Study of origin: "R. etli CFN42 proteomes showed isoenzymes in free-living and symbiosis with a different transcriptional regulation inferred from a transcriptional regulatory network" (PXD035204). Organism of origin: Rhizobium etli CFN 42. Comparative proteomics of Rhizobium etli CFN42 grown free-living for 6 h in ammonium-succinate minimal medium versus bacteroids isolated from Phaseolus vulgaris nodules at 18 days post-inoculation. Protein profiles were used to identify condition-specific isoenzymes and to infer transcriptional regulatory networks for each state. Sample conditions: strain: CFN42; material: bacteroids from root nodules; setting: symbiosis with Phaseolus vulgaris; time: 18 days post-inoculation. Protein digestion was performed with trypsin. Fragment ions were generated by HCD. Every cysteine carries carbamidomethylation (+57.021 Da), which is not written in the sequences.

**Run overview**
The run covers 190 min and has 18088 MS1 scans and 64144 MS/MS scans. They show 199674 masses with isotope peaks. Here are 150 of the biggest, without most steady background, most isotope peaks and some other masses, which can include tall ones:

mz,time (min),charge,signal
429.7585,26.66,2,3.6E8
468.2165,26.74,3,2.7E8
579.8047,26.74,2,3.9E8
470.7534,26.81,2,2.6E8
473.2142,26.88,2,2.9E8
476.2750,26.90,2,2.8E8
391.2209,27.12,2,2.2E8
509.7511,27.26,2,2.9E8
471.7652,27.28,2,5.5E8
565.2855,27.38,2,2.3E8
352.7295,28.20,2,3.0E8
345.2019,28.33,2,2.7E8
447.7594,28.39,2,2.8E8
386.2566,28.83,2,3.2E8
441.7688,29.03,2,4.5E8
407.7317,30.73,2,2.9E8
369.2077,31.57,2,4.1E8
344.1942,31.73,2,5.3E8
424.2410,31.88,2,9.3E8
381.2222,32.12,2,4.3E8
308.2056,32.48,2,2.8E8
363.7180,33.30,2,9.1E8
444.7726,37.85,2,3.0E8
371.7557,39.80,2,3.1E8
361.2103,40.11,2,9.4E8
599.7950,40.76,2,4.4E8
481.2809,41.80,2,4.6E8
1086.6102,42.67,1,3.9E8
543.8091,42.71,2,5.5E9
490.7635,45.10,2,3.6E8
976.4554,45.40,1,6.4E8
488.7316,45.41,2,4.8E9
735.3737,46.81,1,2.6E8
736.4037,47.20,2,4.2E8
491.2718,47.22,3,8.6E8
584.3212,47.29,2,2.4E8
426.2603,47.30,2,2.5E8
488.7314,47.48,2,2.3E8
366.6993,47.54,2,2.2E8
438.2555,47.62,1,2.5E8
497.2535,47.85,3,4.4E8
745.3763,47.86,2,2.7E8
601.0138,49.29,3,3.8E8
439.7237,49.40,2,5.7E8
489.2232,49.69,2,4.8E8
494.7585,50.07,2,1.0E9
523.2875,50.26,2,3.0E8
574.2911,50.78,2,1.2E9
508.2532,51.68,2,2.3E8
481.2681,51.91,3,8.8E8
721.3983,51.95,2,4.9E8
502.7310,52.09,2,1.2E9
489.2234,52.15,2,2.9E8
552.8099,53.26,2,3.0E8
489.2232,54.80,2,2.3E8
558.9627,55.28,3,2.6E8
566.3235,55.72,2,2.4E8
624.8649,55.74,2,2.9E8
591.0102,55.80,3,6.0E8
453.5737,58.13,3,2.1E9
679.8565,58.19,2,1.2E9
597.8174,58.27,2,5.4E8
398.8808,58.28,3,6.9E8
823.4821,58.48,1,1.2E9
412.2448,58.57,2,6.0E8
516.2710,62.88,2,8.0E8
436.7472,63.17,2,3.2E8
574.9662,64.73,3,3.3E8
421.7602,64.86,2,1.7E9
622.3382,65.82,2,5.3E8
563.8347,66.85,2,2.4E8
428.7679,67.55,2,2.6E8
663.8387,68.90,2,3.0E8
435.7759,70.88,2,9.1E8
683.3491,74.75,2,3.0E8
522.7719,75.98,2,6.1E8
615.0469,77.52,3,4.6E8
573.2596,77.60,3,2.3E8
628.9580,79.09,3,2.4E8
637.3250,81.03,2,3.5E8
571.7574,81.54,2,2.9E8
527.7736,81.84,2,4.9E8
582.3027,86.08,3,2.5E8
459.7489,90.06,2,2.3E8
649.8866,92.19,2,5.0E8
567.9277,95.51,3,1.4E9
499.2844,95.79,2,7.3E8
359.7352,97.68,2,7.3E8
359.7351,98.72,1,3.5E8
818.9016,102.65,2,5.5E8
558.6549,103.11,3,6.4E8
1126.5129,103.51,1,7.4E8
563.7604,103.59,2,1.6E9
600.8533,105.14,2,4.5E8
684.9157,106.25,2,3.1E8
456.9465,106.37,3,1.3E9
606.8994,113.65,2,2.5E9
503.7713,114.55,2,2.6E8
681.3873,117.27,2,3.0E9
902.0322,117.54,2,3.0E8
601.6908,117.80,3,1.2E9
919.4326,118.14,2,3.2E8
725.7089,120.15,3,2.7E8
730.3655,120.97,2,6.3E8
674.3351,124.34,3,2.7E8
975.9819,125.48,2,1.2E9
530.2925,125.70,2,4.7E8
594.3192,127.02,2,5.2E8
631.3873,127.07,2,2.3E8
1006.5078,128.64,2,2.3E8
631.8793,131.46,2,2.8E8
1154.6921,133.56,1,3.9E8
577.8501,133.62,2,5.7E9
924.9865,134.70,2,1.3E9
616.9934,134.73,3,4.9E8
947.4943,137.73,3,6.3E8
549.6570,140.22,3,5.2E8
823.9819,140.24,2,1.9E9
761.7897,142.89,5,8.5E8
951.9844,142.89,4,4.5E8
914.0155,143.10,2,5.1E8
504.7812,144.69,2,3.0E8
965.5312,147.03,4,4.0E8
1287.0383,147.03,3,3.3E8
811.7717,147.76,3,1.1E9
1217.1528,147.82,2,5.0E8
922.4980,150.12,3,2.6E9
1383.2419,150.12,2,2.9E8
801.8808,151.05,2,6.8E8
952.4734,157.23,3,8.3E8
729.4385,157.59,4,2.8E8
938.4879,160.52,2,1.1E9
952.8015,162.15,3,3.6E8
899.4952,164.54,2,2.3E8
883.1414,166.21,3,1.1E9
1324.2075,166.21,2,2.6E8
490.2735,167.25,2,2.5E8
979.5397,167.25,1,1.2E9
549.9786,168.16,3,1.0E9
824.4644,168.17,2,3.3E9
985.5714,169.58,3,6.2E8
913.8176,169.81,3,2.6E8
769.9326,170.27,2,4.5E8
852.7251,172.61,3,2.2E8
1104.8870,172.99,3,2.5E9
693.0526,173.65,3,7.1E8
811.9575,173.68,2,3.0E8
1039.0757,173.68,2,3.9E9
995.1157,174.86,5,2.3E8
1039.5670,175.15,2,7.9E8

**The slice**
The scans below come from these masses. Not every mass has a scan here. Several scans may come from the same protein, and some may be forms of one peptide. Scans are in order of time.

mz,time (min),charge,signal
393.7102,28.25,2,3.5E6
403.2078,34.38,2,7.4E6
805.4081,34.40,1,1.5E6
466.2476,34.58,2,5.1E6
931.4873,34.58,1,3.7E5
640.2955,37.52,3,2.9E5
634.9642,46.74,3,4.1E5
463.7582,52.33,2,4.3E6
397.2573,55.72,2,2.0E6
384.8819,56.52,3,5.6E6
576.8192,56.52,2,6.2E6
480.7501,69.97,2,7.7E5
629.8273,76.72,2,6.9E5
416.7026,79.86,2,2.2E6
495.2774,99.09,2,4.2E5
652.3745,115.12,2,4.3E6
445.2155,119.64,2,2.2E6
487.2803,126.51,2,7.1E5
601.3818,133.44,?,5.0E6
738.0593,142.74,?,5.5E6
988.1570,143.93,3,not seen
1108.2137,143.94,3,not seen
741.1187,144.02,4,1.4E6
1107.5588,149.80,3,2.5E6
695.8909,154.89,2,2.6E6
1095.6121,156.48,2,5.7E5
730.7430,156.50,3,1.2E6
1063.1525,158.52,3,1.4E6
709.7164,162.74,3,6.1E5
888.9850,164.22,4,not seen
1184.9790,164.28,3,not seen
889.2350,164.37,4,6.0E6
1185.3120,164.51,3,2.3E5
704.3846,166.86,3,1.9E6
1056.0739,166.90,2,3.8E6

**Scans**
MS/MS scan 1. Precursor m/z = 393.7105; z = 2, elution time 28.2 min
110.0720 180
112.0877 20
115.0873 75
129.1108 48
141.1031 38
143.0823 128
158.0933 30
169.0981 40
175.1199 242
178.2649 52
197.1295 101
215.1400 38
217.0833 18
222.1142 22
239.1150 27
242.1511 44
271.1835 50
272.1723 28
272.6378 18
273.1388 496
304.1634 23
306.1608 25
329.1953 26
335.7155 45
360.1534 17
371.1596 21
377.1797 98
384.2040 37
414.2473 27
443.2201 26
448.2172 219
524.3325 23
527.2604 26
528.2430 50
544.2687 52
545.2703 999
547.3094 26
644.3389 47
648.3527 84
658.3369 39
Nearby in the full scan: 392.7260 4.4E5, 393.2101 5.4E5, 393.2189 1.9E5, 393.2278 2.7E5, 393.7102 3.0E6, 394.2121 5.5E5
Ion assignments:
y1 +R	175.1199
y3 +SD	377.1797
y4 +A	448.2172
y5 +P	545.2703
y5^2+	273.1388
y6 +V	644.3389
b2 +AA	143.0823
b3 +V	242.1511
y1-17	158.0933
y3-17	360.1534
y5-18	527.2604
y5-17	528.2430
a2	115.0873
int PA-28	141.1031
int PA	169.0981
int VP	197.1295
int PASD	371.1596
R-17 immonium	112.0877
Top candidate: AAVPASDR
Estimated confidence: 99%
From: Probable transporter permease protein (RHE_CH03503, Q2K4H7)

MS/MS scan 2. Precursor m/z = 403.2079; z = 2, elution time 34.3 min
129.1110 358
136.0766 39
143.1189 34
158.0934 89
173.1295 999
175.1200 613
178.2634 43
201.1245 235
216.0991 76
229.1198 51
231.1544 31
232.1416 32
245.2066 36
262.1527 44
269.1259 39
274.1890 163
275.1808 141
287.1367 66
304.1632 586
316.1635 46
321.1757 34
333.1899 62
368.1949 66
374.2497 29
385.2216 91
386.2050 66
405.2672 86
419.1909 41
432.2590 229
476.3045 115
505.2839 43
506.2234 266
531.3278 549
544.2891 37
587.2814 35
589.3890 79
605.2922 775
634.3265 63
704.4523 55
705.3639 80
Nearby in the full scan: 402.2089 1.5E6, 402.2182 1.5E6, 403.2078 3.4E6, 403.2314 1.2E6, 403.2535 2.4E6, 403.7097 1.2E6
Ion assignments:
y1 +R	175.1200
y2 +E	304.1632
y3 +D	419.1909
y4 +S	506.2234
y5 +V	605.2922
b2 +SI	201.1245
y1-17	158.0934
y2-17	287.1367
y5-18	587.2814
a2	173.1295
Top candidate: SIVSDER
Estimated confidence: 99%
From: Hypothetical conserved protein (RHE_CH00285, Q2KDH8)

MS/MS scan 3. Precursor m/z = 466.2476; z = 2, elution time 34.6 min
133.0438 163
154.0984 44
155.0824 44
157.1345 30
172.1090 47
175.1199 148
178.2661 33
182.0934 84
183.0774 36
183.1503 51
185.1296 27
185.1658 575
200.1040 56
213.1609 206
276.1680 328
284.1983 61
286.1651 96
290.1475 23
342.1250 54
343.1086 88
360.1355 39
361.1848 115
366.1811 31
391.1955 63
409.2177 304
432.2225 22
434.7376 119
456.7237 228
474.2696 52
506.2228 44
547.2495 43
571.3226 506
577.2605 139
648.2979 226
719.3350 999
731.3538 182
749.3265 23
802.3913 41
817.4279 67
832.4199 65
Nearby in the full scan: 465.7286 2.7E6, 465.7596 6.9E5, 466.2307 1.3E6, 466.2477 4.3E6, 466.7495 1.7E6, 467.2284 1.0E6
Ion assignments:
y1 +R	175.1199
y2 +T	276.1680
y3 +D	391.1955
y4 +D	506.2228
y5 +A	577.2605
y6 +A	648.2979
y7 +A	719.3350
y8 +I	832.4199
b2 +VI	213.1609
b3 +A	284.1983
a2	185.1658
int IA-28	157.1345
int IA	185.1296
Top candidate: VIAAADDTR
Estimated confidence: 99%
From: Endonuclease/exonuclease/phosphatase family protein (RHE_CH02722, Q2K6P4)
Looks chimeric with: QACPIADR (2+), giving b2 200.1040, y2 290.1475, b3 360.1355, y3 361.1848, y4 474.2696, y5 571.3226, y6 731.3538, y7 802.3913

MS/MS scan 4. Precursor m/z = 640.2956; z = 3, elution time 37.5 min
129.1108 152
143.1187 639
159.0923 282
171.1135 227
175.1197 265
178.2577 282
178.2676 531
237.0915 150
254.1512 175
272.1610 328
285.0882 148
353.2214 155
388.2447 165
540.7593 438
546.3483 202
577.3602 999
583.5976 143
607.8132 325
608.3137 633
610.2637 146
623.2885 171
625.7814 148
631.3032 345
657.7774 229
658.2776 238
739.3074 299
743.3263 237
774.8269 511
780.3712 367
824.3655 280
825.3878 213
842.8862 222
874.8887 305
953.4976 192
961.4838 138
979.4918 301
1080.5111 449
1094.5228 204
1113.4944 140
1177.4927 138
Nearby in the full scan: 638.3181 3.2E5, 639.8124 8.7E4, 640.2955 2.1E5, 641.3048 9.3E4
Ion assignments:
y1 +R	175.1197
y10	1177.4927
y11^2+ +H	657.7774
y12^2+ +Y	739.3074
y13^2+ +A	774.8269
y14^2+ +V	824.3655
y15^2+ +T	874.8887
y15^3+	583.5976
b2 +GI	171.1135
b3 +T	272.1610
y10-64	1113.4944
y11-64^2+	625.7814
y15-64^2+	842.8862
b3-18	254.1512
b4-18	353.2214
a2	143.1187
y11^2+ isotope	658.2776
Top candidate: GITVAYHSACSM[Oxidation]QHGQR
Estimated confidence: 90%
From: Glycolate oxidase iron-sulfur subunit (glcF, Q2KC15)

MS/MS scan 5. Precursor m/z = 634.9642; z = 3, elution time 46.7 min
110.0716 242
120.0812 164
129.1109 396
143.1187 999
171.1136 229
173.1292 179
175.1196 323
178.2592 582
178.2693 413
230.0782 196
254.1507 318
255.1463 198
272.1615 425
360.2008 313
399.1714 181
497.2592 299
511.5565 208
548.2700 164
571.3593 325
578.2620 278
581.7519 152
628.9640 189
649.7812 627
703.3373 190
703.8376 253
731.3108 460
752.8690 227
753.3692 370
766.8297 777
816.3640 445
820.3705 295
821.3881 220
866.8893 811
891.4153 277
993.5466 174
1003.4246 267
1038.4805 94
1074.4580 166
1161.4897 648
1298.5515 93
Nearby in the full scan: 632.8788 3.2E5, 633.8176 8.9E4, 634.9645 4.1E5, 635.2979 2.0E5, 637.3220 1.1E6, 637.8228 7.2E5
Relative to scan 4, the neutral mass is about 15.99 Da lighter. Shared peaks include scan 4's b2, b3 and y1. Moved by the same mass, divided by the ion's charge: scan 4's y10 to 1161.4897, y11^2+ to 649.7812, y12^2+ to 731.3108, y13^2+ to 766.8297, y14^2+ to 816.3640.
Ion assignments:
y1 +R	175.1196
y3 +GQ	360.2008
y4 +H	497.2592
y8	1003.4246
y9 +A	1074.4580
y10 +S	1161.4897
y11 +H	1298.5515
y11^2+	649.7812
y12^2+ +Y	731.3108
y13^2+ +A	766.8297
y14^2+ +V	816.3640
y15^2+ +T	866.8893
y15^3+	578.2620
b2 +GI	171.1136
b3 +T	272.1615
b3-18	254.1507
a2	143.1187
parent-18^3+	628.9640
H immonium	110.0716
Top candidate: GITVAYHSACSMQHGQR
Estimated confidence: 99%
From: Glycolate oxidase iron-sulfur subunit (glcF, Q2KC15)

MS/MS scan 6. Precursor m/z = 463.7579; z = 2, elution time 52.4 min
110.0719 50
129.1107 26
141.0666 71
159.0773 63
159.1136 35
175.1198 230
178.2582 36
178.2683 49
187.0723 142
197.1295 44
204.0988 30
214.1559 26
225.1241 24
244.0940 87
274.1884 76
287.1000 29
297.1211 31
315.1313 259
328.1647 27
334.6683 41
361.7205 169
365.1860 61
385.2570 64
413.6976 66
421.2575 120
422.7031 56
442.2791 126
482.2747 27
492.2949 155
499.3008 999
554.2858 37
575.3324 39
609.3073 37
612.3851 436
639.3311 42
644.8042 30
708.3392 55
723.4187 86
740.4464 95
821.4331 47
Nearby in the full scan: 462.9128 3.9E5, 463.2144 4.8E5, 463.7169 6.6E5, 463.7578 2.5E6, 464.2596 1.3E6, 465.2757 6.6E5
Ion assignments:
y1 +R	175.1198
y3 +PI	385.2570
y4 +G	442.2791
y5 +G	499.3008
y6 +L	612.3851
y7 +Q	740.4464
b2 +AD	187.0723
b3 +Q	315.1313
y5-17	482.2747
y7-17	723.4187
b3-18	297.1211
a2	159.0773
int DQ	244.0940
Top candidate: ADQLGGPIR
Estimated confidence: 99%
From: Zinc metalloprotease (RHE_CH01919, Q2K8Y1)
Looks chimeric with: DGNM[Oxidation]AFVR (2+), giving y2 274.1884, b3 287.1000, y3 421.2575, y4 492.2949, y5 639.3311

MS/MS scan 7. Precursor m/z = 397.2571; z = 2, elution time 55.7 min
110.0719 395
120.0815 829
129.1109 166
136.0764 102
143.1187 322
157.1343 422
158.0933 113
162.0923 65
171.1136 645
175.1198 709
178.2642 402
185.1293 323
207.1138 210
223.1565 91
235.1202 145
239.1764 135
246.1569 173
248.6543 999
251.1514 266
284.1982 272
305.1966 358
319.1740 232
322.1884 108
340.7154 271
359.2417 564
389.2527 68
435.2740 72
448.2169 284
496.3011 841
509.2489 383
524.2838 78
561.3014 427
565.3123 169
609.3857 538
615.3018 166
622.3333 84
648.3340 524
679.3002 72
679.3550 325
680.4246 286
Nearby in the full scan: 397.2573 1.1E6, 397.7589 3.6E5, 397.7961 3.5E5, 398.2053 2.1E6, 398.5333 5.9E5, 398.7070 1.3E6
Ion assignments:
y1 +R	175.1198
y2 +A	246.1569
y3 +L	359.2417
y4 +H	496.3011
y4^2+	248.6543
y5 +L	609.3857
y5^2+	305.1966
y6 +A	680.4246
y6^2+	340.7154
b2 +LA	185.1293
b4 +LH	435.2740
y1-17	158.0933
a2	157.1343
int LH-28	223.1565
int LH	251.1514
int ALH	322.1884
H immonium	110.0719
Top candidate: LALHLAR
Estimated confidence: 65%
Other possibilities: IALHLAR (35%)
From: Glycolate oxidase iron-sulfur subunit (glcF, Q2KC15)

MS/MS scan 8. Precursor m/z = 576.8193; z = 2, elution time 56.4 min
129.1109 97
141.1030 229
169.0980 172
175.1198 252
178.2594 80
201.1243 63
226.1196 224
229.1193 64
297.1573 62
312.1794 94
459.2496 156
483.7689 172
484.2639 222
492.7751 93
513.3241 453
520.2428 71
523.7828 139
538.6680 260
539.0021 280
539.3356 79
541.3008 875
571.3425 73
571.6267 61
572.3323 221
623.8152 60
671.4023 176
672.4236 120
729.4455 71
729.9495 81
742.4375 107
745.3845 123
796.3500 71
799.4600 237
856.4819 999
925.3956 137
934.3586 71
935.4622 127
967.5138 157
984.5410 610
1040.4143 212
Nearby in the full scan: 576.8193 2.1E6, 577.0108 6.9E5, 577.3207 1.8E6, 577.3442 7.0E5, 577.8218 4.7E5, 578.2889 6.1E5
Ion assignments:
y1 +R	175.1198
y2 +H	312.1794
y3 +F	459.2496
y4 +L	572.3323
y5 +V	671.4023
y6 +A	742.4375
y7 +G	799.4600
y8 +G	856.4819
y9 +Q	984.5410
y9^2+	492.7751
y10^2+ +P	541.3008
b2 +AP	169.0980
b3 +Q	297.1573
y9-17	967.5138
y9-17^2+	484.2639
a2	141.1030
int PQ	226.1196
Top candidate: APQGGAVLFHR
Estimated confidence: 99%
From: Hypothetical conserved protein (RHE_CH00285, Q2KDH8)

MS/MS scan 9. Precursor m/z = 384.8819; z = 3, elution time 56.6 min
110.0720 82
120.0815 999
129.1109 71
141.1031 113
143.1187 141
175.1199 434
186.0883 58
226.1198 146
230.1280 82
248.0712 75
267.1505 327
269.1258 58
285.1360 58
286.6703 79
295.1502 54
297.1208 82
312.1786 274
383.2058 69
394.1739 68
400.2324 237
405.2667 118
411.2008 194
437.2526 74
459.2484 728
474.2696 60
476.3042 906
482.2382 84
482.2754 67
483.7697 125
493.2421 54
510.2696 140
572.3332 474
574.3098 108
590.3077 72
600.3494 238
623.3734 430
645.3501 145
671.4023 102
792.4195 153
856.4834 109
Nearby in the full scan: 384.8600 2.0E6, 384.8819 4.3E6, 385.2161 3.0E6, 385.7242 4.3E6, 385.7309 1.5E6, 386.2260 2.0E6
The same neutral mass as scan 8, at another charge and at about the same time. Recurring here: scan 8's y1, y2, y3, y4, y5 and y8.
Ion assignments:
y1 +R	175.1199
y2 +H	312.1786
y3 +F	459.2484
y3^2+	230.1280
y4 +L	572.3332
y4^2+	286.6703
y5 +V	671.4023
y7^2+ +GA	400.2324
y8 +G	856.4834
b5	411.2008
b6 +A	482.2382
y2-17	295.1502
b5-17	394.1739
a2	141.1031
a5	383.2058
int QG	186.0883
int PQ	226.1198
int FH	285.1360
int PQGGAV	510.2696
H immonium	110.0720
F immonium	120.0815
Top candidate: APQGGAVLFHR
Estimated confidence: 99%
From: Hypothetical conserved protein (RHE_CH00285, Q2KDH8)

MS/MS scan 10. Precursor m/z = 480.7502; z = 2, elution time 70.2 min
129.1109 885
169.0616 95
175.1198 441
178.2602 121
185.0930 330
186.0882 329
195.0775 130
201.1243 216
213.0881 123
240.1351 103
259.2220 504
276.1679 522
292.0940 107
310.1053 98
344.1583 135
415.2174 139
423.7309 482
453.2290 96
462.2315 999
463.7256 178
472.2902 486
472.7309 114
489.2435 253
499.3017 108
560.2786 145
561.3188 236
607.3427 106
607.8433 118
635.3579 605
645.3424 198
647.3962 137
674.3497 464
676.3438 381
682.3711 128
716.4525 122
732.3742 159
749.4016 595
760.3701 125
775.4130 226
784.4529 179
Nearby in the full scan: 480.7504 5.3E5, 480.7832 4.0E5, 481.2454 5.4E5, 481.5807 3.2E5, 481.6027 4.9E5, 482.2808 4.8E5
Ion assignments:
y1 +R	175.1198
y2 +T	276.1679
y4 +VW	561.3188
y5 +D	676.3438
y6 +V	775.4130
b2 +AN	186.0882
b2-17	169.0616
Top candidate: ANVDVWTR
Estimated confidence: 85%
From: Glycolate oxidase iron-sulfur subunit (glcF, Q2KC15)

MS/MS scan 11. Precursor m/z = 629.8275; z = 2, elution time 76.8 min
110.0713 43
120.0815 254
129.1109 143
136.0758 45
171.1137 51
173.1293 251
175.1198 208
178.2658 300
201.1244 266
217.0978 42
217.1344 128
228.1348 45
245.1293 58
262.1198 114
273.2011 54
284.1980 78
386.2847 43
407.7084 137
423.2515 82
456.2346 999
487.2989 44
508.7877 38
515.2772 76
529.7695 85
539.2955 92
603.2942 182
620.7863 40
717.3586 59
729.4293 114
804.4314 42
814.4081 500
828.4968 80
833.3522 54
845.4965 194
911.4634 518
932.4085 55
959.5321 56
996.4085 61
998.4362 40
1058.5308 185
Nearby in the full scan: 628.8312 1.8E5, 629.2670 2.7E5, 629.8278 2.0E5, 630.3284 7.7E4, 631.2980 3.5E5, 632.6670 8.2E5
Ion assignments:
y1 +R	175.1198
y6	717.3586
y7 +P	814.4081
y7^2+	407.7084
y8 +P	911.4634
y8^2+	456.2346
y9 +F	1058.5308
y9^2+	529.7695
b2 +TV	201.1244
a2	173.1293
int FP-28	217.1344
int FP	245.1293
F immonium	120.0815
Top candidate: TVFPPGQEVER
Estimated confidence: 99%
From: Endonuclease/exonuclease/phosphatase family protein (RHE_CH02722, Q2K6P4)

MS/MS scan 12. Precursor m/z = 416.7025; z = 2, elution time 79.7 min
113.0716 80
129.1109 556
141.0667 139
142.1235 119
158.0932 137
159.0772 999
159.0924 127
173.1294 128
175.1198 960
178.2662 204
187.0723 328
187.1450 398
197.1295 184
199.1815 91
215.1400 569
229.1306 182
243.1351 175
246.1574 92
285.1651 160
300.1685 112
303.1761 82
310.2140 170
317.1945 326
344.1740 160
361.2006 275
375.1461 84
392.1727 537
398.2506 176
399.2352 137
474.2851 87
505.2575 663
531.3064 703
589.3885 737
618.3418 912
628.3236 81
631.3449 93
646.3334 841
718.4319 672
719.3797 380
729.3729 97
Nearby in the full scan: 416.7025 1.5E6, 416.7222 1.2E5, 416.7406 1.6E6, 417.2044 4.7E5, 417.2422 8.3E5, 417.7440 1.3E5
Ion assignments:
y1 +R	175.1198
y2 +W	361.2006
y3 +L	474.2851
y4 +G	531.3064
y5 +D	646.3334
b2 +DA	187.0723
y1-17	158.0932
y2-17	344.1740
y5-18	628.3236
a2	159.0772
W immonium	159.0924
Top candidate: DADGLWR
Estimated confidence: 99%
From: Hypothetical conserved protein (RHE_CH00285, Q2KDH8)

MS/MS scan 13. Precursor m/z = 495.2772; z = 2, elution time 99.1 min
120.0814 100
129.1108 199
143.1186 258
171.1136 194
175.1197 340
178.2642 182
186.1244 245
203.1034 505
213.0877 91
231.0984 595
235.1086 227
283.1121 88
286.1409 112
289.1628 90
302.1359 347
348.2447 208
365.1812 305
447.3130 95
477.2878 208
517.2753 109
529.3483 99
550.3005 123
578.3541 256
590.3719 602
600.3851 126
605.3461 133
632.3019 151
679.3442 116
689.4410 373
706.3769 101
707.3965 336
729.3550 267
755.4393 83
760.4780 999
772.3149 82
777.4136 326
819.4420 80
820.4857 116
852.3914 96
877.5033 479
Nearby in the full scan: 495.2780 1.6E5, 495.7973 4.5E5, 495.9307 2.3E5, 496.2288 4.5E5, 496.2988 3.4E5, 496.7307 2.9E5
Ion assignments:
y1 +R	175.1197
y5	605.3461
y7 +DV	819.4420
b2 +GI	171.1136
b3 +D	286.1409
y7-64	755.4393
a2	143.1186
Top candidate: GIDVAVLM[Oxidation]R
Estimated confidence: 90%
From: Endonuclease/exonuclease/phosphatase family protein (RHE_CH02722, Q2K6P4)

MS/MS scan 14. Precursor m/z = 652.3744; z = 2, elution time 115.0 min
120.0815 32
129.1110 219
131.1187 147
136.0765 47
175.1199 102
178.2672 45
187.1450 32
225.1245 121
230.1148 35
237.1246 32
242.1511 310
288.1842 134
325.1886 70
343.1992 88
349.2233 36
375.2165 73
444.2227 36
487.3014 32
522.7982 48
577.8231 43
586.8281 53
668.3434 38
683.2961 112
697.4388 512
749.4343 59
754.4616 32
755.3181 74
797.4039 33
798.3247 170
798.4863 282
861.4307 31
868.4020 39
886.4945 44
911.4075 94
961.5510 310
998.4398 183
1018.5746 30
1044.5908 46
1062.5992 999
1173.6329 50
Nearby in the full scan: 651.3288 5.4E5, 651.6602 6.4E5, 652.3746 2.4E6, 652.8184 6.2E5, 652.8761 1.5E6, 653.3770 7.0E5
Ion assignments:
y1 +R	175.1199
y4 +QAL	487.3014
y6 +PL	697.4388
y6^2+	349.2233
y7 +T	798.4863
y8 +Y	961.5510
y9 +T	1062.5992
b2 +LQ	242.1511
b3 +T	343.1992
y9-18	1044.5908
y9-18^2+	522.7982
y10-17	1173.6329
y10-18^2+	586.8281
b2-17	225.1245
b3-18	325.1886
int QT	230.1148
Y immonium	136.0765
Top candidate: LQTYTPLQALR
Estimated confidence: 99%
From: Zinc metalloprotease (RHE_CH01919, Q2K8Y1)

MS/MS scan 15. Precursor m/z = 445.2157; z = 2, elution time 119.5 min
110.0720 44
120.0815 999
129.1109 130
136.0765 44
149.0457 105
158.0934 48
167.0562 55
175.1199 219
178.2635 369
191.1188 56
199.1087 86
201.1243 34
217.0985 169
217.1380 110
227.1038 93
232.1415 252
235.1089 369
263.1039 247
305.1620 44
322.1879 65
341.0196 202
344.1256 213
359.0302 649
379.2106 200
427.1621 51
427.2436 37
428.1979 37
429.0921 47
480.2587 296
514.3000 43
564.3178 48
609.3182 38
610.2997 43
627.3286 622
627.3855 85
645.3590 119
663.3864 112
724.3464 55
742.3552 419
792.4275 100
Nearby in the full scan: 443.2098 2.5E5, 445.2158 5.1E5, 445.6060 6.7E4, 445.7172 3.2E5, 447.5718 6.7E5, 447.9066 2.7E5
Ion assignments:
y1 +R	175.1199
y2 +F	322.1879
y3 +G	379.2106
y4 +T	480.2587
y5 +F	627.3286
y6 +D	742.3552
b2 +FD	263.1039
y1-17	158.0934
y2-17	305.1620
y5-18	609.3182
y5-17	610.2997
y6-18	724.3464
a2	235.1089
F immonium	120.0815
Top candidate: FDFTGFR
Estimated confidence: 99%
From: Endonuclease/exonuclease/phosphatase family protein (RHE_CH02722, Q2K6P4)

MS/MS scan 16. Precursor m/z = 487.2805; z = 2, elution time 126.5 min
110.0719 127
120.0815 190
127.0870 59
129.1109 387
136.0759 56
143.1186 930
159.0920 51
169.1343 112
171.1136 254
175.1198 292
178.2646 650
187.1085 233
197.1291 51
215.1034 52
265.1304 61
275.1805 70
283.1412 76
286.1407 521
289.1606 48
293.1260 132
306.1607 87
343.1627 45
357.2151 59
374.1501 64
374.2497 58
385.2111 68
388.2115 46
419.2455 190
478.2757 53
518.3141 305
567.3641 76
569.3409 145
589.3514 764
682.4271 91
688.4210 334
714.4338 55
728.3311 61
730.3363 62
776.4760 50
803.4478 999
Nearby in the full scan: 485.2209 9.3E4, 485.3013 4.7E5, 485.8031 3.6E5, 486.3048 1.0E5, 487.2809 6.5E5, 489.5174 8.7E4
Relative to scan 13, this peptide measures about 15.99 Da lighter. The peaks in common include that scan's b2, b3 and y1. Shifted by that mass: that scan's y5 to 589.3514, y7 to 803.4478.
Ion assignments:
y1 +R	175.1198
y2 +M	306.1607
y3 +L	419.2455
y4 +V	518.3141
y5 +A	589.3514
y6 +V	688.4210
y7 +D	803.4478
b2 +GI	171.1136
b3 +D	286.1407
b4 +V	385.2111
a2	143.1186
a4	357.2151
parent-18^2+	478.2757
int DV-28	187.1085
int DV	215.1034
Top candidate: GIDVAVLMR
Estimated confidence: 99%
From: Endonuclease/exonuclease/phosphatase family protein (RHE_CH02722, Q2K6P4)

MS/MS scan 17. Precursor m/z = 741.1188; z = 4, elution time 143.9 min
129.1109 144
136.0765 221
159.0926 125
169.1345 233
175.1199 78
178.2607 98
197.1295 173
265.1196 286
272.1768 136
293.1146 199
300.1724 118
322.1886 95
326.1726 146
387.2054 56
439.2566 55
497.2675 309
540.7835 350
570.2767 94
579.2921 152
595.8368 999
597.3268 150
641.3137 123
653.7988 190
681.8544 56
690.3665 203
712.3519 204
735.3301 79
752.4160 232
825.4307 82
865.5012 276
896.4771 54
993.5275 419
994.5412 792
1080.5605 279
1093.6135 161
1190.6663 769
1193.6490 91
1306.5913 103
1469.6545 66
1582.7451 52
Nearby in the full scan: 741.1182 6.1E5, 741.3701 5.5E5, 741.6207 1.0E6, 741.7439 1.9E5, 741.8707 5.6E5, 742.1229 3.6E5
Ion assignments:
y1 +R	175.1199
y5	570.2767
y6 +A	641.3137
y7 +A	712.3519
y8 +L	825.4307
y9 +A	896.4771
y10 +P	993.5275
y10^2+	497.2675
y11 +S	1080.5605
y11^2+	540.7835
y12 +L	1193.6490
y12^2+	597.3268
y13^2+ +W	690.3665
b11	1306.5913
b11^2+	653.7988
b12 +Y	1469.6545
b12^2+	735.3301
b13 +I	1582.7451
y13-17^2+	681.8544
int WLS	387.2054
Y immonium	136.0765
W immonium	159.0926
Top candidate: GPQEQHLCQLDYIWLSPALAAHNSGR
Estimated confidence: 90%
From: Endonuclease/exonuclease/phosphatase family protein (RHE_CH02722, Q2K6P4)

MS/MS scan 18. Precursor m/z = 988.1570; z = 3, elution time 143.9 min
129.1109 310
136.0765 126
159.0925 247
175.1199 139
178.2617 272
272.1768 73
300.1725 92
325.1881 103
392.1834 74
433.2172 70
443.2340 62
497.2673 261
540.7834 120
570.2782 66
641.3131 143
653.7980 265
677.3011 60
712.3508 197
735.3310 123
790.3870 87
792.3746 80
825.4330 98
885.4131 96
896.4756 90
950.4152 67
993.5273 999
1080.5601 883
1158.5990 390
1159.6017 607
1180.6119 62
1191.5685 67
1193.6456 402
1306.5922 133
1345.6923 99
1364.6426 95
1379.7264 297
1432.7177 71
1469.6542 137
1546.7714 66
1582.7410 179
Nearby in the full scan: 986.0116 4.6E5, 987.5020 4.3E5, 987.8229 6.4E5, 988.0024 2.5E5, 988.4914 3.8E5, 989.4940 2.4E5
Ion assignments:
y1 +R	175.1199
y4 +NSG	433.2172
y5 +H	570.2782
y6 +A	641.3131
y7 +A	712.3508
y8 +L	825.4330
y9 +A	896.4756
y10 +P	993.5273
y10^2+	497.2673
y11 +S	1080.5601
y11^2+	540.7834
y12 +L	1193.6456
y13 +W	1379.7264
b6	677.3011
b7 +L	790.3870
b8 +C	950.4152
b10 +QL	1191.5685
b11 +D	1306.5922
b11^2+	653.7980
b12 +Y	1469.6542
b12^2+	735.3310
b13 +I	1582.7410
int IW-28	272.1768
int IW	300.1725
int LDY	392.1834
Y immonium	136.0765
W immonium	159.0925
Top candidate: GPQEQHLCQLDYIWLSPALAAHNSGR selected as M+1
Estimated confidence: 99%
From: Endonuclease/exonuclease/phosphatase family protein (RHE_CH02722, Q2K6P4)

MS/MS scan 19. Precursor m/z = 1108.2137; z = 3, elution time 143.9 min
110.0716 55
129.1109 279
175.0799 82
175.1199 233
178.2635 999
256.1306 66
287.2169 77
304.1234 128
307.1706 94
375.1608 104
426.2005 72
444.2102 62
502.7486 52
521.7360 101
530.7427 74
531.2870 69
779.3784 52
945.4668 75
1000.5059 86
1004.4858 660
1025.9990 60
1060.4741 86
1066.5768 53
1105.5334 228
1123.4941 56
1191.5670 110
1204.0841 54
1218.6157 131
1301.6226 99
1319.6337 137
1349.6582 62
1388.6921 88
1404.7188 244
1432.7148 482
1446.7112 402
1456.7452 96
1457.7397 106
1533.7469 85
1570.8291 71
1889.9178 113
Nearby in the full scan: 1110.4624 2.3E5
Ion assignments:
y1 +R	175.1199
y7	779.3784
y9 +PQ	1004.4858
y9^2+	502.7486
y10 +T	1105.5334
y11 +L	1218.6157
y12 +M	1349.6582
y13 +P	1446.7112
y14 +S	1533.7469
y18	1889.9178
y18^2+	945.4668
b13	1319.6337
b14 +I	1432.7148
b13-18	1301.6226
a14	1404.7188
int PAS	256.1306
int PTGTS	444.2102
Top candidate: AAVPASDRDAYTTIPTGTSPMLTPQSMSLADR selected as M+1
Estimated confidence: 90%
From: Probable transporter permease protein (RHE_CH03503, Q2K4H7)

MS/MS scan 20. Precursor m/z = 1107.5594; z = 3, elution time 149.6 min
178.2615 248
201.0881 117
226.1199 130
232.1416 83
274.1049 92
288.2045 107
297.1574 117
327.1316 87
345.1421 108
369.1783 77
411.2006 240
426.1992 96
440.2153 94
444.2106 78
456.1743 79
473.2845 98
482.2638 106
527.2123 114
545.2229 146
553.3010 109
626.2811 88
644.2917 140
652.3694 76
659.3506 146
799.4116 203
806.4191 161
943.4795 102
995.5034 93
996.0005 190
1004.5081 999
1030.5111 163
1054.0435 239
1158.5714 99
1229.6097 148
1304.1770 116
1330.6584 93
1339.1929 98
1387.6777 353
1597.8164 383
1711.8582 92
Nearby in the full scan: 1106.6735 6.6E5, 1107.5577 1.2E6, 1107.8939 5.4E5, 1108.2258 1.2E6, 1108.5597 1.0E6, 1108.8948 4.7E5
Ion assignments:
y2 +GR	232.1416
y4 +LQ	473.2845
y6 +GE	659.3506
y7 +F	806.4191
y8 +H	943.4795
y9 +S	1030.5111
y10 +Q	1158.5714
y11 +A	1229.6097
y12 +T	1330.6584
y13 +G	1387.6777
y15 +PI	1597.8164
y15^2+	799.4116
y16 +N	1711.8582
y19^2+ +PQA	1004.5081
y20^2+ +V	1054.0435
y26^2+	1339.1929
b2 +AE	201.0881
b6	545.2229
b7 +V	644.2917
y19-18^2+	995.5034
y19-17^2+	996.0005
b5-18	456.1743
b6-18	527.2123
b7-18	626.2811
int PQ	226.1199
int SEG	274.1049
int PQA	297.1574
int SEGA	345.1421
int PQAN	411.2006
Top candidate: AESEGAVAGDITIVPQANPIGTAQSHFGELQGR
Estimated confidence: 98%
From: Hypothetical conserved protein (RHE_CH00285, Q2KDH8)

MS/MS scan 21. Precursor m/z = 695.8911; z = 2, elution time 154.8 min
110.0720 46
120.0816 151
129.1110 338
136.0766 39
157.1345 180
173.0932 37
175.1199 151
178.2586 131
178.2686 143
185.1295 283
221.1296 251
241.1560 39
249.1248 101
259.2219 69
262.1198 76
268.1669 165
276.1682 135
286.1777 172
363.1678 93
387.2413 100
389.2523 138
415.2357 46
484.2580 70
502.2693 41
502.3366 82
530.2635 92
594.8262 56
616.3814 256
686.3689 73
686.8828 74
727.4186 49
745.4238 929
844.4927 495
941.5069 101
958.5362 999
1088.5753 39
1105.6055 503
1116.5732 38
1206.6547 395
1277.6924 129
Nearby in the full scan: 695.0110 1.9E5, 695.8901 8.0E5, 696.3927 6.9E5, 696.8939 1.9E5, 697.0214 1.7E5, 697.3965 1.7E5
Ion assignments:
y1 +R	175.1199
y2 +T	276.1682
y3 +L	389.2523
y4 +L	502.3366
y5 +N	616.3814
y6 +E	745.4238
y7 +V	844.4927
y8 +N	958.5362
y9 +F	1105.6055
y10 +T	1206.6547
y11 +A	1277.6924
b2 +LA	185.1295
b3 +T	286.1777
y6-18	727.4186
y8-17	941.5069
y9-17	1088.5753
y10-18^2+	594.8262
b3-18	268.1669
b4-18	415.2357
b5-17	530.2635
a2	157.1345
parent-18^2+	686.8828
int AT	173.0932
int TF-28	221.1296
int TF	249.1248
int FN	262.1198
int TFN	363.1678
F immonium	120.0816
Top candidate: LATFNVENLLTR
Estimated confidence: 99%
From: Endonuclease/exonuclease/phosphatase family protein (RHE_CH02722, Q2K6P4)

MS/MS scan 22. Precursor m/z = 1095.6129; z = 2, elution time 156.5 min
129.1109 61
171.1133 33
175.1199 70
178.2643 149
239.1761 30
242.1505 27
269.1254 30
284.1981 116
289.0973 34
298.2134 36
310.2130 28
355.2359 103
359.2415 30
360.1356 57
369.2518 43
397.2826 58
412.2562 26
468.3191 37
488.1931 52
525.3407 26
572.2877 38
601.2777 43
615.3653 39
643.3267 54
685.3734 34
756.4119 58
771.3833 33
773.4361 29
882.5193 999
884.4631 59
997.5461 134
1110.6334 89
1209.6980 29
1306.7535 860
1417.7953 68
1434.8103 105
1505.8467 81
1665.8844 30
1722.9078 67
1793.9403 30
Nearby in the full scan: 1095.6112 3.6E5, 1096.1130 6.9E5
Ion assignments:
y1 +R	175.1199
y3 +AI	359.2415
y6 +NAA	615.3653
y9 +PGI	882.5193
y10 +D	997.5461
y11 +L	1110.6334
y12 +V	1209.6980
y13 +P	1306.7535
y14 +Q	1434.8103
y15 +A	1505.8467
y16 +C	1665.8844
y17 +G	1722.9078
y18 +A	1793.9403
b2 +VA	171.1133
b3 +I	284.1981
b4 +L	397.2826
b5 +A	468.3191
b6 +G	525.3407
b7 +C	685.3734
b8 +A	756.4119
b9 +Q	884.4631
y14-17	1417.7953
int LAG	242.1505
int AGC	289.0973
int AIL	298.2134
int PVL	310.2130
int ILAG	355.2359
int CAQ	360.1356
int AILA	369.2518
Top candidate: VAILAGCAQPVLDPGINAAAIR
Estimated confidence: 99%
From: Glycolate oxidase iron-sulfur subunit (glcF, Q2KC15)

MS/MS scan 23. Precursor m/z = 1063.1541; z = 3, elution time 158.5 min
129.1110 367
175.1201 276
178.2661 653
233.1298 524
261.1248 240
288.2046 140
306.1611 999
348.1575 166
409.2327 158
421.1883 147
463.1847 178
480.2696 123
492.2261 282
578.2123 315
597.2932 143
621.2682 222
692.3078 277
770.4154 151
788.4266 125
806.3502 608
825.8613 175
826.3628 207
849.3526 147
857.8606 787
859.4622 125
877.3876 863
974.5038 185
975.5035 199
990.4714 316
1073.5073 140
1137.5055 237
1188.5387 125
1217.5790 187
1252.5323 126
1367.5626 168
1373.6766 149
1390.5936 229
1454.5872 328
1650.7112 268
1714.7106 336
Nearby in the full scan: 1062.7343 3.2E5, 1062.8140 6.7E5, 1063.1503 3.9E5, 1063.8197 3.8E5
Ion assignments: nothing assigned
Top candidate: none found

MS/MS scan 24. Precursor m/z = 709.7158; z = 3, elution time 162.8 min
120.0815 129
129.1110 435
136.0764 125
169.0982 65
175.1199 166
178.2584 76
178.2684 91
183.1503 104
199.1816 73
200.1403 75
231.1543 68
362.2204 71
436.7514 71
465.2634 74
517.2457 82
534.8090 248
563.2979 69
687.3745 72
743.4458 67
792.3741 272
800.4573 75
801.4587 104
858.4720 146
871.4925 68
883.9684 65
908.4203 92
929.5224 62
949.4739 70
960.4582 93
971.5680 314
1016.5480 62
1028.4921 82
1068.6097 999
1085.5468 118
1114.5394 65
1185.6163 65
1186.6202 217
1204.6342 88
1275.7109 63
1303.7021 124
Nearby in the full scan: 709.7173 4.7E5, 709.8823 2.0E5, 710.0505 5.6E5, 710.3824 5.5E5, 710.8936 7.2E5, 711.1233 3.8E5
Ion assignments:
y1 +R	175.1199
y6	743.4458
y7 +D	858.4720
y9 +PL	1068.6097
y9^2+	534.8090
b5	517.2457
b8 +FAG	792.3741
b10 +PA	960.4582
int PA	169.0982
F immonium	120.0815
Top candidate: M[Oxidation]AQAVFAGPAVPLDNVEIIR
Estimated confidence: 90%
From: Hypothetical conserved protein (RHE_CH00285, Q2KDH8)

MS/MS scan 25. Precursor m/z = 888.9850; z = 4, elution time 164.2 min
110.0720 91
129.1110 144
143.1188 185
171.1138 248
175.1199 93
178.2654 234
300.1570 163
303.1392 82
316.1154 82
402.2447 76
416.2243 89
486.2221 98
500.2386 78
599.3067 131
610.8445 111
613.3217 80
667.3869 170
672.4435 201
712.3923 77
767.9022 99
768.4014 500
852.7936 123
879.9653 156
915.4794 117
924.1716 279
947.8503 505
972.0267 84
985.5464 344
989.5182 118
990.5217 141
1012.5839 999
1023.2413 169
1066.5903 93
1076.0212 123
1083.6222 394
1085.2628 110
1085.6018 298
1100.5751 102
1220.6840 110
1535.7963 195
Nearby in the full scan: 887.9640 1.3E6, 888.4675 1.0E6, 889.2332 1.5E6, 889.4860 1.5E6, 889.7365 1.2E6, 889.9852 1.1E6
Ion assignments:
y1 +R	175.1199
y6	672.4435
y9 +PQD	1012.5839
y10 +A	1083.6222
y11 +H	1220.6840
y11^2+	610.8445
y12^2+ +L	667.3869
y21^2+	1100.5751
y24^3+ +VTR	852.7936
y26^3+ +TI	924.1716
y27^3+ +A	947.8503
y28^3+ +L	985.5464
y29^3+ +L	1023.2413
y31^3+ +GE	1085.2628
b2 +VA	171.1138
b3 +E	300.1570
b5 +GE	486.2221
b6 +L	599.3067
b7 +L	712.3923
y10-17	1066.5903
a2	143.1188
int EGE	316.1154
H immonium	110.0720
y31^3+ isotope	1085.6018
Top candidate: VAEGELLATIVTRPGQPDGSIDLHAPQDGLILTR
Estimated confidence: 90%
From: Hypothetical conserved protein (RHE_CH00285, Q2KDH8)

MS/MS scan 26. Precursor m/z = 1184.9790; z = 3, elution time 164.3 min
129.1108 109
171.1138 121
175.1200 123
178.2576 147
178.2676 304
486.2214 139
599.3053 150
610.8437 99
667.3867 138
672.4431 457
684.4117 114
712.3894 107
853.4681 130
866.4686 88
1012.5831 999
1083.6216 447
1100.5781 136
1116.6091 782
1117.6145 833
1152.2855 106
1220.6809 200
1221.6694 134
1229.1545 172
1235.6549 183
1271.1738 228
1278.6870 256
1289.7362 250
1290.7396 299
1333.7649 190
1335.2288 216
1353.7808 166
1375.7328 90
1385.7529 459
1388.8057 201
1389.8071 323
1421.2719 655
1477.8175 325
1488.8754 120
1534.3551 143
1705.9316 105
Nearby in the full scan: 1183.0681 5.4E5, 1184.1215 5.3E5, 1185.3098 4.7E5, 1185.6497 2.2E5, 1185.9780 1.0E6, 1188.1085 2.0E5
Same neutral mass as scan 25, in a different charge state and at about the same time. The peaks in common include that scan's y1, y6, y9, y10, y11, y11^2+, y12^2+ and y21^2+.
Ion assignments:
y1 +R	175.1200
y6	672.4431
y9 +PQD	1012.5831
y10 +A	1083.6216
y11 +H	1220.6809
y11^2+	610.8437
y12 +L	1333.7649
y12^2+	667.3867
y16	1705.9316
y16^2+	853.4681
y21^2+	1100.5781
y23^2+ +TR	1229.1545
y24^2+ +V	1278.6870
y25^2+ +I	1335.2288
y26^2+ +T	1385.7529
y27^2+ +A	1421.2719
y28^2+ +L	1477.8175
y29^2+ +L	1534.3551
b2 +VA	171.1138
b5 +EGE	486.2214
b6 +L	599.3053
b7 +L	712.3894
b13	1353.7808
b24^2+	1235.6549
b25^2+ +A	1271.1738
b9-18	866.4686
Top candidate: VAEGELLATIVTRPGQPDGSIDLHAPQDGLILTR
Estimated confidence: 90%
From: Hypothetical conserved protein (RHE_CH00285, Q2KDH8)

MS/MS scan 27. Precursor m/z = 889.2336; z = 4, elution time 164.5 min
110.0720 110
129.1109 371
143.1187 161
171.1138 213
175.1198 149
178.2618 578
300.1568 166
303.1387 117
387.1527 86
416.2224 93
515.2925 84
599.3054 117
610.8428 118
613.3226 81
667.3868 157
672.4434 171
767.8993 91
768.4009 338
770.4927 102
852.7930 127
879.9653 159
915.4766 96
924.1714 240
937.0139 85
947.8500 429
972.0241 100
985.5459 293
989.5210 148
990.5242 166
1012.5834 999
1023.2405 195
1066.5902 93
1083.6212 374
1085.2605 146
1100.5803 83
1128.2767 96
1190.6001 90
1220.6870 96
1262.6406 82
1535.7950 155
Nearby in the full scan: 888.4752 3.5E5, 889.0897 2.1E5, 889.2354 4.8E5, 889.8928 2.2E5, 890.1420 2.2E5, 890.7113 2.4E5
Ion assignments:
y1 +R	175.1198
y6	672.4434
y9 +PQD	1012.5834
y10 +A	1083.6212
y11 +H	1220.6870
y11^2+	610.8428
y12^2+ +L	667.3868
y21^2+	1100.5803
y24^3+ +VTR	852.7930
y26^3+ +TI	924.1714
y27^3+ +A	947.8500
y28^3+ +L	985.5459
y29^3+ +L	1023.2405
y31^3+ +GE	1085.2605
y32^3+ +E	1128.2767
b2 +VA	171.1138
b3 +E	300.1568
b6 +GEL	599.3054
y10-17	1066.5902
a2	143.1187
int AEGE	387.1527
H immonium	110.0720
Top candidate: VAEGELLATIVTRPGQPDGSIDLHAPQDGLILTR selected as M+1
Estimated confidence: 90%
From: Hypothetical conserved protein (RHE_CH00285, Q2KDH8)

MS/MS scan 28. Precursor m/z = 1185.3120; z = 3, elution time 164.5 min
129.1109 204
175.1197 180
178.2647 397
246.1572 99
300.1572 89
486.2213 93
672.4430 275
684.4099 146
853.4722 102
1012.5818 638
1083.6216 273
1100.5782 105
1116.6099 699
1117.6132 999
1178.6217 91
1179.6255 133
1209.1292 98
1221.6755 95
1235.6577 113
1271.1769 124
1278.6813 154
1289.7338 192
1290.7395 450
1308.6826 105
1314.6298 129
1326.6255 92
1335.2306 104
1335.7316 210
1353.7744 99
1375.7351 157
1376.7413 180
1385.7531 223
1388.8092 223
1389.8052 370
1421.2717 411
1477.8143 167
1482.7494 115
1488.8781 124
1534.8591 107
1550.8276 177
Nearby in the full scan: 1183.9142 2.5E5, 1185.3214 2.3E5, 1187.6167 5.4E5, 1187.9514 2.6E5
Ion assignments:
y1 +R	175.1197
y6	672.4430
y9 +PQD	1012.5818
y10 +A	1083.6216
y16^2+	853.4722
y21^2+	1100.5782
y22^2+ +R	1178.6217
y24^2+ +VT	1278.6813
y25^2+ +I	1335.2306
y26^2+ +T	1385.7531
y27^2+ +A	1421.2717
y28^2+ +L	1477.8143
b3 +VAE	300.1572
b5 +GE	486.2213
b13	1353.7744
b24^2+	1235.6577
b25^2+ +A	1271.1769
y26-18^2+	1376.7413
y25^2+ isotope	1335.7316
Top candidate: VAEGELLATIVTRPGQPDGSIDLHAPQDGLILTR selected as M+1
Estimated confidence: 90%
From: Hypothetical conserved protein (RHE_CH00285, Q2KDH8)

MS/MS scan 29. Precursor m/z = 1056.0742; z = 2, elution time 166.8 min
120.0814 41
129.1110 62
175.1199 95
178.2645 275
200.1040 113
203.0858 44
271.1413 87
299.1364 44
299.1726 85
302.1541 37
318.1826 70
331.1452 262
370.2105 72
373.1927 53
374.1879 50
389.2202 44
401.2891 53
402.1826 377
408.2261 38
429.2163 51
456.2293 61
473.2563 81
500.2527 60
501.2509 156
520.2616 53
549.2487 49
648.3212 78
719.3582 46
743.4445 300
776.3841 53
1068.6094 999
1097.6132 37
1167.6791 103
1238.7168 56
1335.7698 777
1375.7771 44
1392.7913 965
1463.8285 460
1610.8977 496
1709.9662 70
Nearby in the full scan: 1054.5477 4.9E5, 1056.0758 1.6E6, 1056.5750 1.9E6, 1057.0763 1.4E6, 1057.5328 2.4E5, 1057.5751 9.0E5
Compared with scan 24, this peptide measures about 15.99 Da lighter. Shared peaks include scan 24's y1, y6 and y9. Shifted by that mass: scan 24's b5 to 501.2509, b8 to 776.3841.
Ion assignments:
y1 +R	175.1199
y3 +II	401.2891
y6 +NVE	743.4445
y9 +PLD	1068.6094
y10 +V	1167.6791
y11 +A	1238.7168
y12 +P	1335.7698
y13 +G	1392.7913
y14 +A	1463.8285
y15 +F	1610.8977
y16 +V	1709.9662
b2 +MA	203.0858
b3 +Q	331.1452
b4 +A	402.1826
b5 +V	501.2509
b6 +F	648.3212
b7 +A	719.3582
b8 +G	776.3841
y13-17	1375.7771
a4	374.1879
a5	473.2563
int AQ	200.1040
int AQA	271.1413
int QAV	299.1726
int AVF	318.1826
int AQAV	370.2105
int AVFA	389.2202
F immonium	120.0814
Top candidate: MAQAVFAGPAVPLDNVEIIR
Estimated confidence: 99%
From: Hypothetical conserved protein (RHE_CH00285, Q2KDH8)

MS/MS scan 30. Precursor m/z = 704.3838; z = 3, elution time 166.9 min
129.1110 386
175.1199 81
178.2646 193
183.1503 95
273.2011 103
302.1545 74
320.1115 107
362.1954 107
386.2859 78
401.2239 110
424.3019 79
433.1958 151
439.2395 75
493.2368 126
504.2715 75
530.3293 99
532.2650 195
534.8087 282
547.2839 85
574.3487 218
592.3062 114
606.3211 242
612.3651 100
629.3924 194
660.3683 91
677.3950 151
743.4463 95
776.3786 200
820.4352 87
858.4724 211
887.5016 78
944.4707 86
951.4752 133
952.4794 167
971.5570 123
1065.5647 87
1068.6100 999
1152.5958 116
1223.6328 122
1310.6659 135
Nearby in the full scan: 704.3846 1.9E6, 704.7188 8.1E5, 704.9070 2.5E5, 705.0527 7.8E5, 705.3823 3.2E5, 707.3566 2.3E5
Same neutral mass as scan 29, at another charge and at about the same time. Recurring here: that scan's b8, y1, y6 and y9.
Ion assignments:
y1 +R	175.1199
y4 +EII	530.3293
y6 +NV	743.4463
y7 +D	858.4724
y8 +L	971.5570
y9 +P	1068.6100
y9^2+	534.8087
b8	776.3786
b10 +PA	944.4707
Top candidate: MAQAVFAGPAVPLDNVEIIR
Estimated confidence: 90%
From: Hypothetical conserved protein (RHE_CH00285, Q2KDH8)

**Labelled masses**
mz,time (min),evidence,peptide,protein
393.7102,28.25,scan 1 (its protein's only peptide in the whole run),AAVPASDR,Probable transporter permease protein (Q2K4H7) (rests on one peptide)
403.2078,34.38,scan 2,SIVSDER,Hypothetical conserved protein (Q2KDH8)
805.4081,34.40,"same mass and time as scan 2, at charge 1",SIVSDER,Hypothetical conserved protein (Q2KDH8)
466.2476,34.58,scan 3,VIAAADDTR,Endonuclease/exonuclease/phosphatase family protein (Q2K6P4)
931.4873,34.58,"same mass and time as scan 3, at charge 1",VIAAADDTR,Endonuclease/exonuclease/phosphatase family protein (Q2K6P4)
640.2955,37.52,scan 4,GITVAYHSACSM[Oxidation]QHGQR,glcF
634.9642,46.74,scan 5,GITVAYHSACSMQHGQR,glcF
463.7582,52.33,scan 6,ADQLGGPIR,Zinc metalloprotease (Q2K8Y1)
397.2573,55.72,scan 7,LALHLAR (I or L uncertain),glcF
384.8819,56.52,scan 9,APQGGAVLFHR,Hypothetical conserved protein (Q2KDH8)
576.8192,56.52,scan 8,APQGGAVLFHR,Hypothetical conserved protein (Q2KDH8)
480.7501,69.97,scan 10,ANVDVWTR,glcF
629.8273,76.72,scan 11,TVFPPGQEVER,Endonuclease/exonuclease/phosphatase family protein (Q2K6P4)
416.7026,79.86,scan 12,DADGLWR,Hypothetical conserved protein (Q2KDH8)
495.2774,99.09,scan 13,GIDVAVLM[Oxidation]R,Endonuclease/exonuclease/phosphatase family protein (Q2K6P4)
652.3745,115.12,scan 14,LQTYTPLQALR,Zinc metalloprotease (Q2K8Y1)
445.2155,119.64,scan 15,FDFTGFR,Endonuclease/exonuclease/phosphatase family protein (Q2K6P4)
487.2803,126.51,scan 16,GIDVAVLMR,Endonuclease/exonuclease/phosphatase family protein (Q2K6P4)
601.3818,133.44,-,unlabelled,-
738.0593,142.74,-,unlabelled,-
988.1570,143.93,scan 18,GPQEQHLCQLDYIWLSPALAAHNSGR selected as M+1,Endonuclease/exonuclease/phosphatase family protein (Q2K6P4)
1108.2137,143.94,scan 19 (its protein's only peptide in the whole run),AAVPASDRDAYTTIPTGTSPMLTPQSMSLADR selected as M+1,Probable transporter permease protein (Q2K4H7) (rests on one peptide)
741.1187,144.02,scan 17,GPQEQHLCQLDYIWLSPALAAHNSGR,Endonuclease/exonuclease/phosphatase family protein (Q2K6P4)
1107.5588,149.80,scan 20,AESEGAVAGDITIVPQANPIGTAQSHFGELQGR,Hypothetical conserved protein (Q2KDH8)
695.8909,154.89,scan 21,LATFNVENLLTR,Endonuclease/exonuclease/phosphatase family protein (Q2K6P4)
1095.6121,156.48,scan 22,VAILAGCAQPVLDPGINAAAIR,glcF
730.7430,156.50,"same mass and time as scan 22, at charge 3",VAILAGCAQPVLDPGINAAAIR,glcF
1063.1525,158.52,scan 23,unlabelled,-
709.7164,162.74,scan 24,M[Oxidation]AQAVFAGPAVPLDNVEIIR,Hypothetical conserved protein (Q2KDH8)
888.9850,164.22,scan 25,VAEGELLATIVTRPGQPDGSIDLHAPQDGLILTR,Hypothetical conserved protein (Q2KDH8)
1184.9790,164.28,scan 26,VAEGELLATIVTRPGQPDGSIDLHAPQDGLILTR,Hypothetical conserved protein (Q2KDH8)
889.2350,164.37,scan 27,VAEGELLATIVTRPGQPDGSIDLHAPQDGLILTR selected as M+1,Hypothetical conserved protein (Q2KDH8)
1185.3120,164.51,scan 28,VAEGELLATIVTRPGQPDGSIDLHAPQDGLILTR selected as M+1,Hypothetical conserved protein (Q2KDH8)
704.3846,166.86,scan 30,MAQAVFAGPAVPLDNVEIIR,Hypothetical conserved protein (Q2KDH8)
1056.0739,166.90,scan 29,MAQAVFAGPAVPLDNVEIIR,Hypothetical conserved protein (Q2KDH8)

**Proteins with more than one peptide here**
- Scans 1 and 19: 2 peptides of Probable transporter permease protein (RHE_CH03503, Q2K4H7). These scans cover residues 379-410 of its 426 residues.
- Scans 2, 8, 9, 12, 20, 24, 25, 26, 27, 28, 29 and 30: 6 peptides of Hypothetical conserved protein (RHE_CH00285, Q2KDH8). These scans cover residues 61-93, 233-239, 245-282 and 288-321 of its 353 residues.
- Scans 3, 11, 13, 15, 16, 17, 18 and 21: 6 peptides of Endonuclease/exonuclease/phosphatase family protein (RHE_CH02722, Q2K6P4). These scans cover residues 5-23, 51-59, 114-122, 297-322 and 335-345 of its 369 residues.
- Scans 4, 5, 7, 10 and 22: 4 peptides of Glycolate oxidase iron-sulfur subunit (glcF, Q2KC15). These scans cover residues 132-138, 188-209, 246-253 and 317-333 of its 436 residues.
- Scans 6 and 14: 2 peptides of Zinc metalloprotease (RHE_CH01919, Q2K8Y1). These scans cover residues 243-253 and 280-288 of its 375 residues.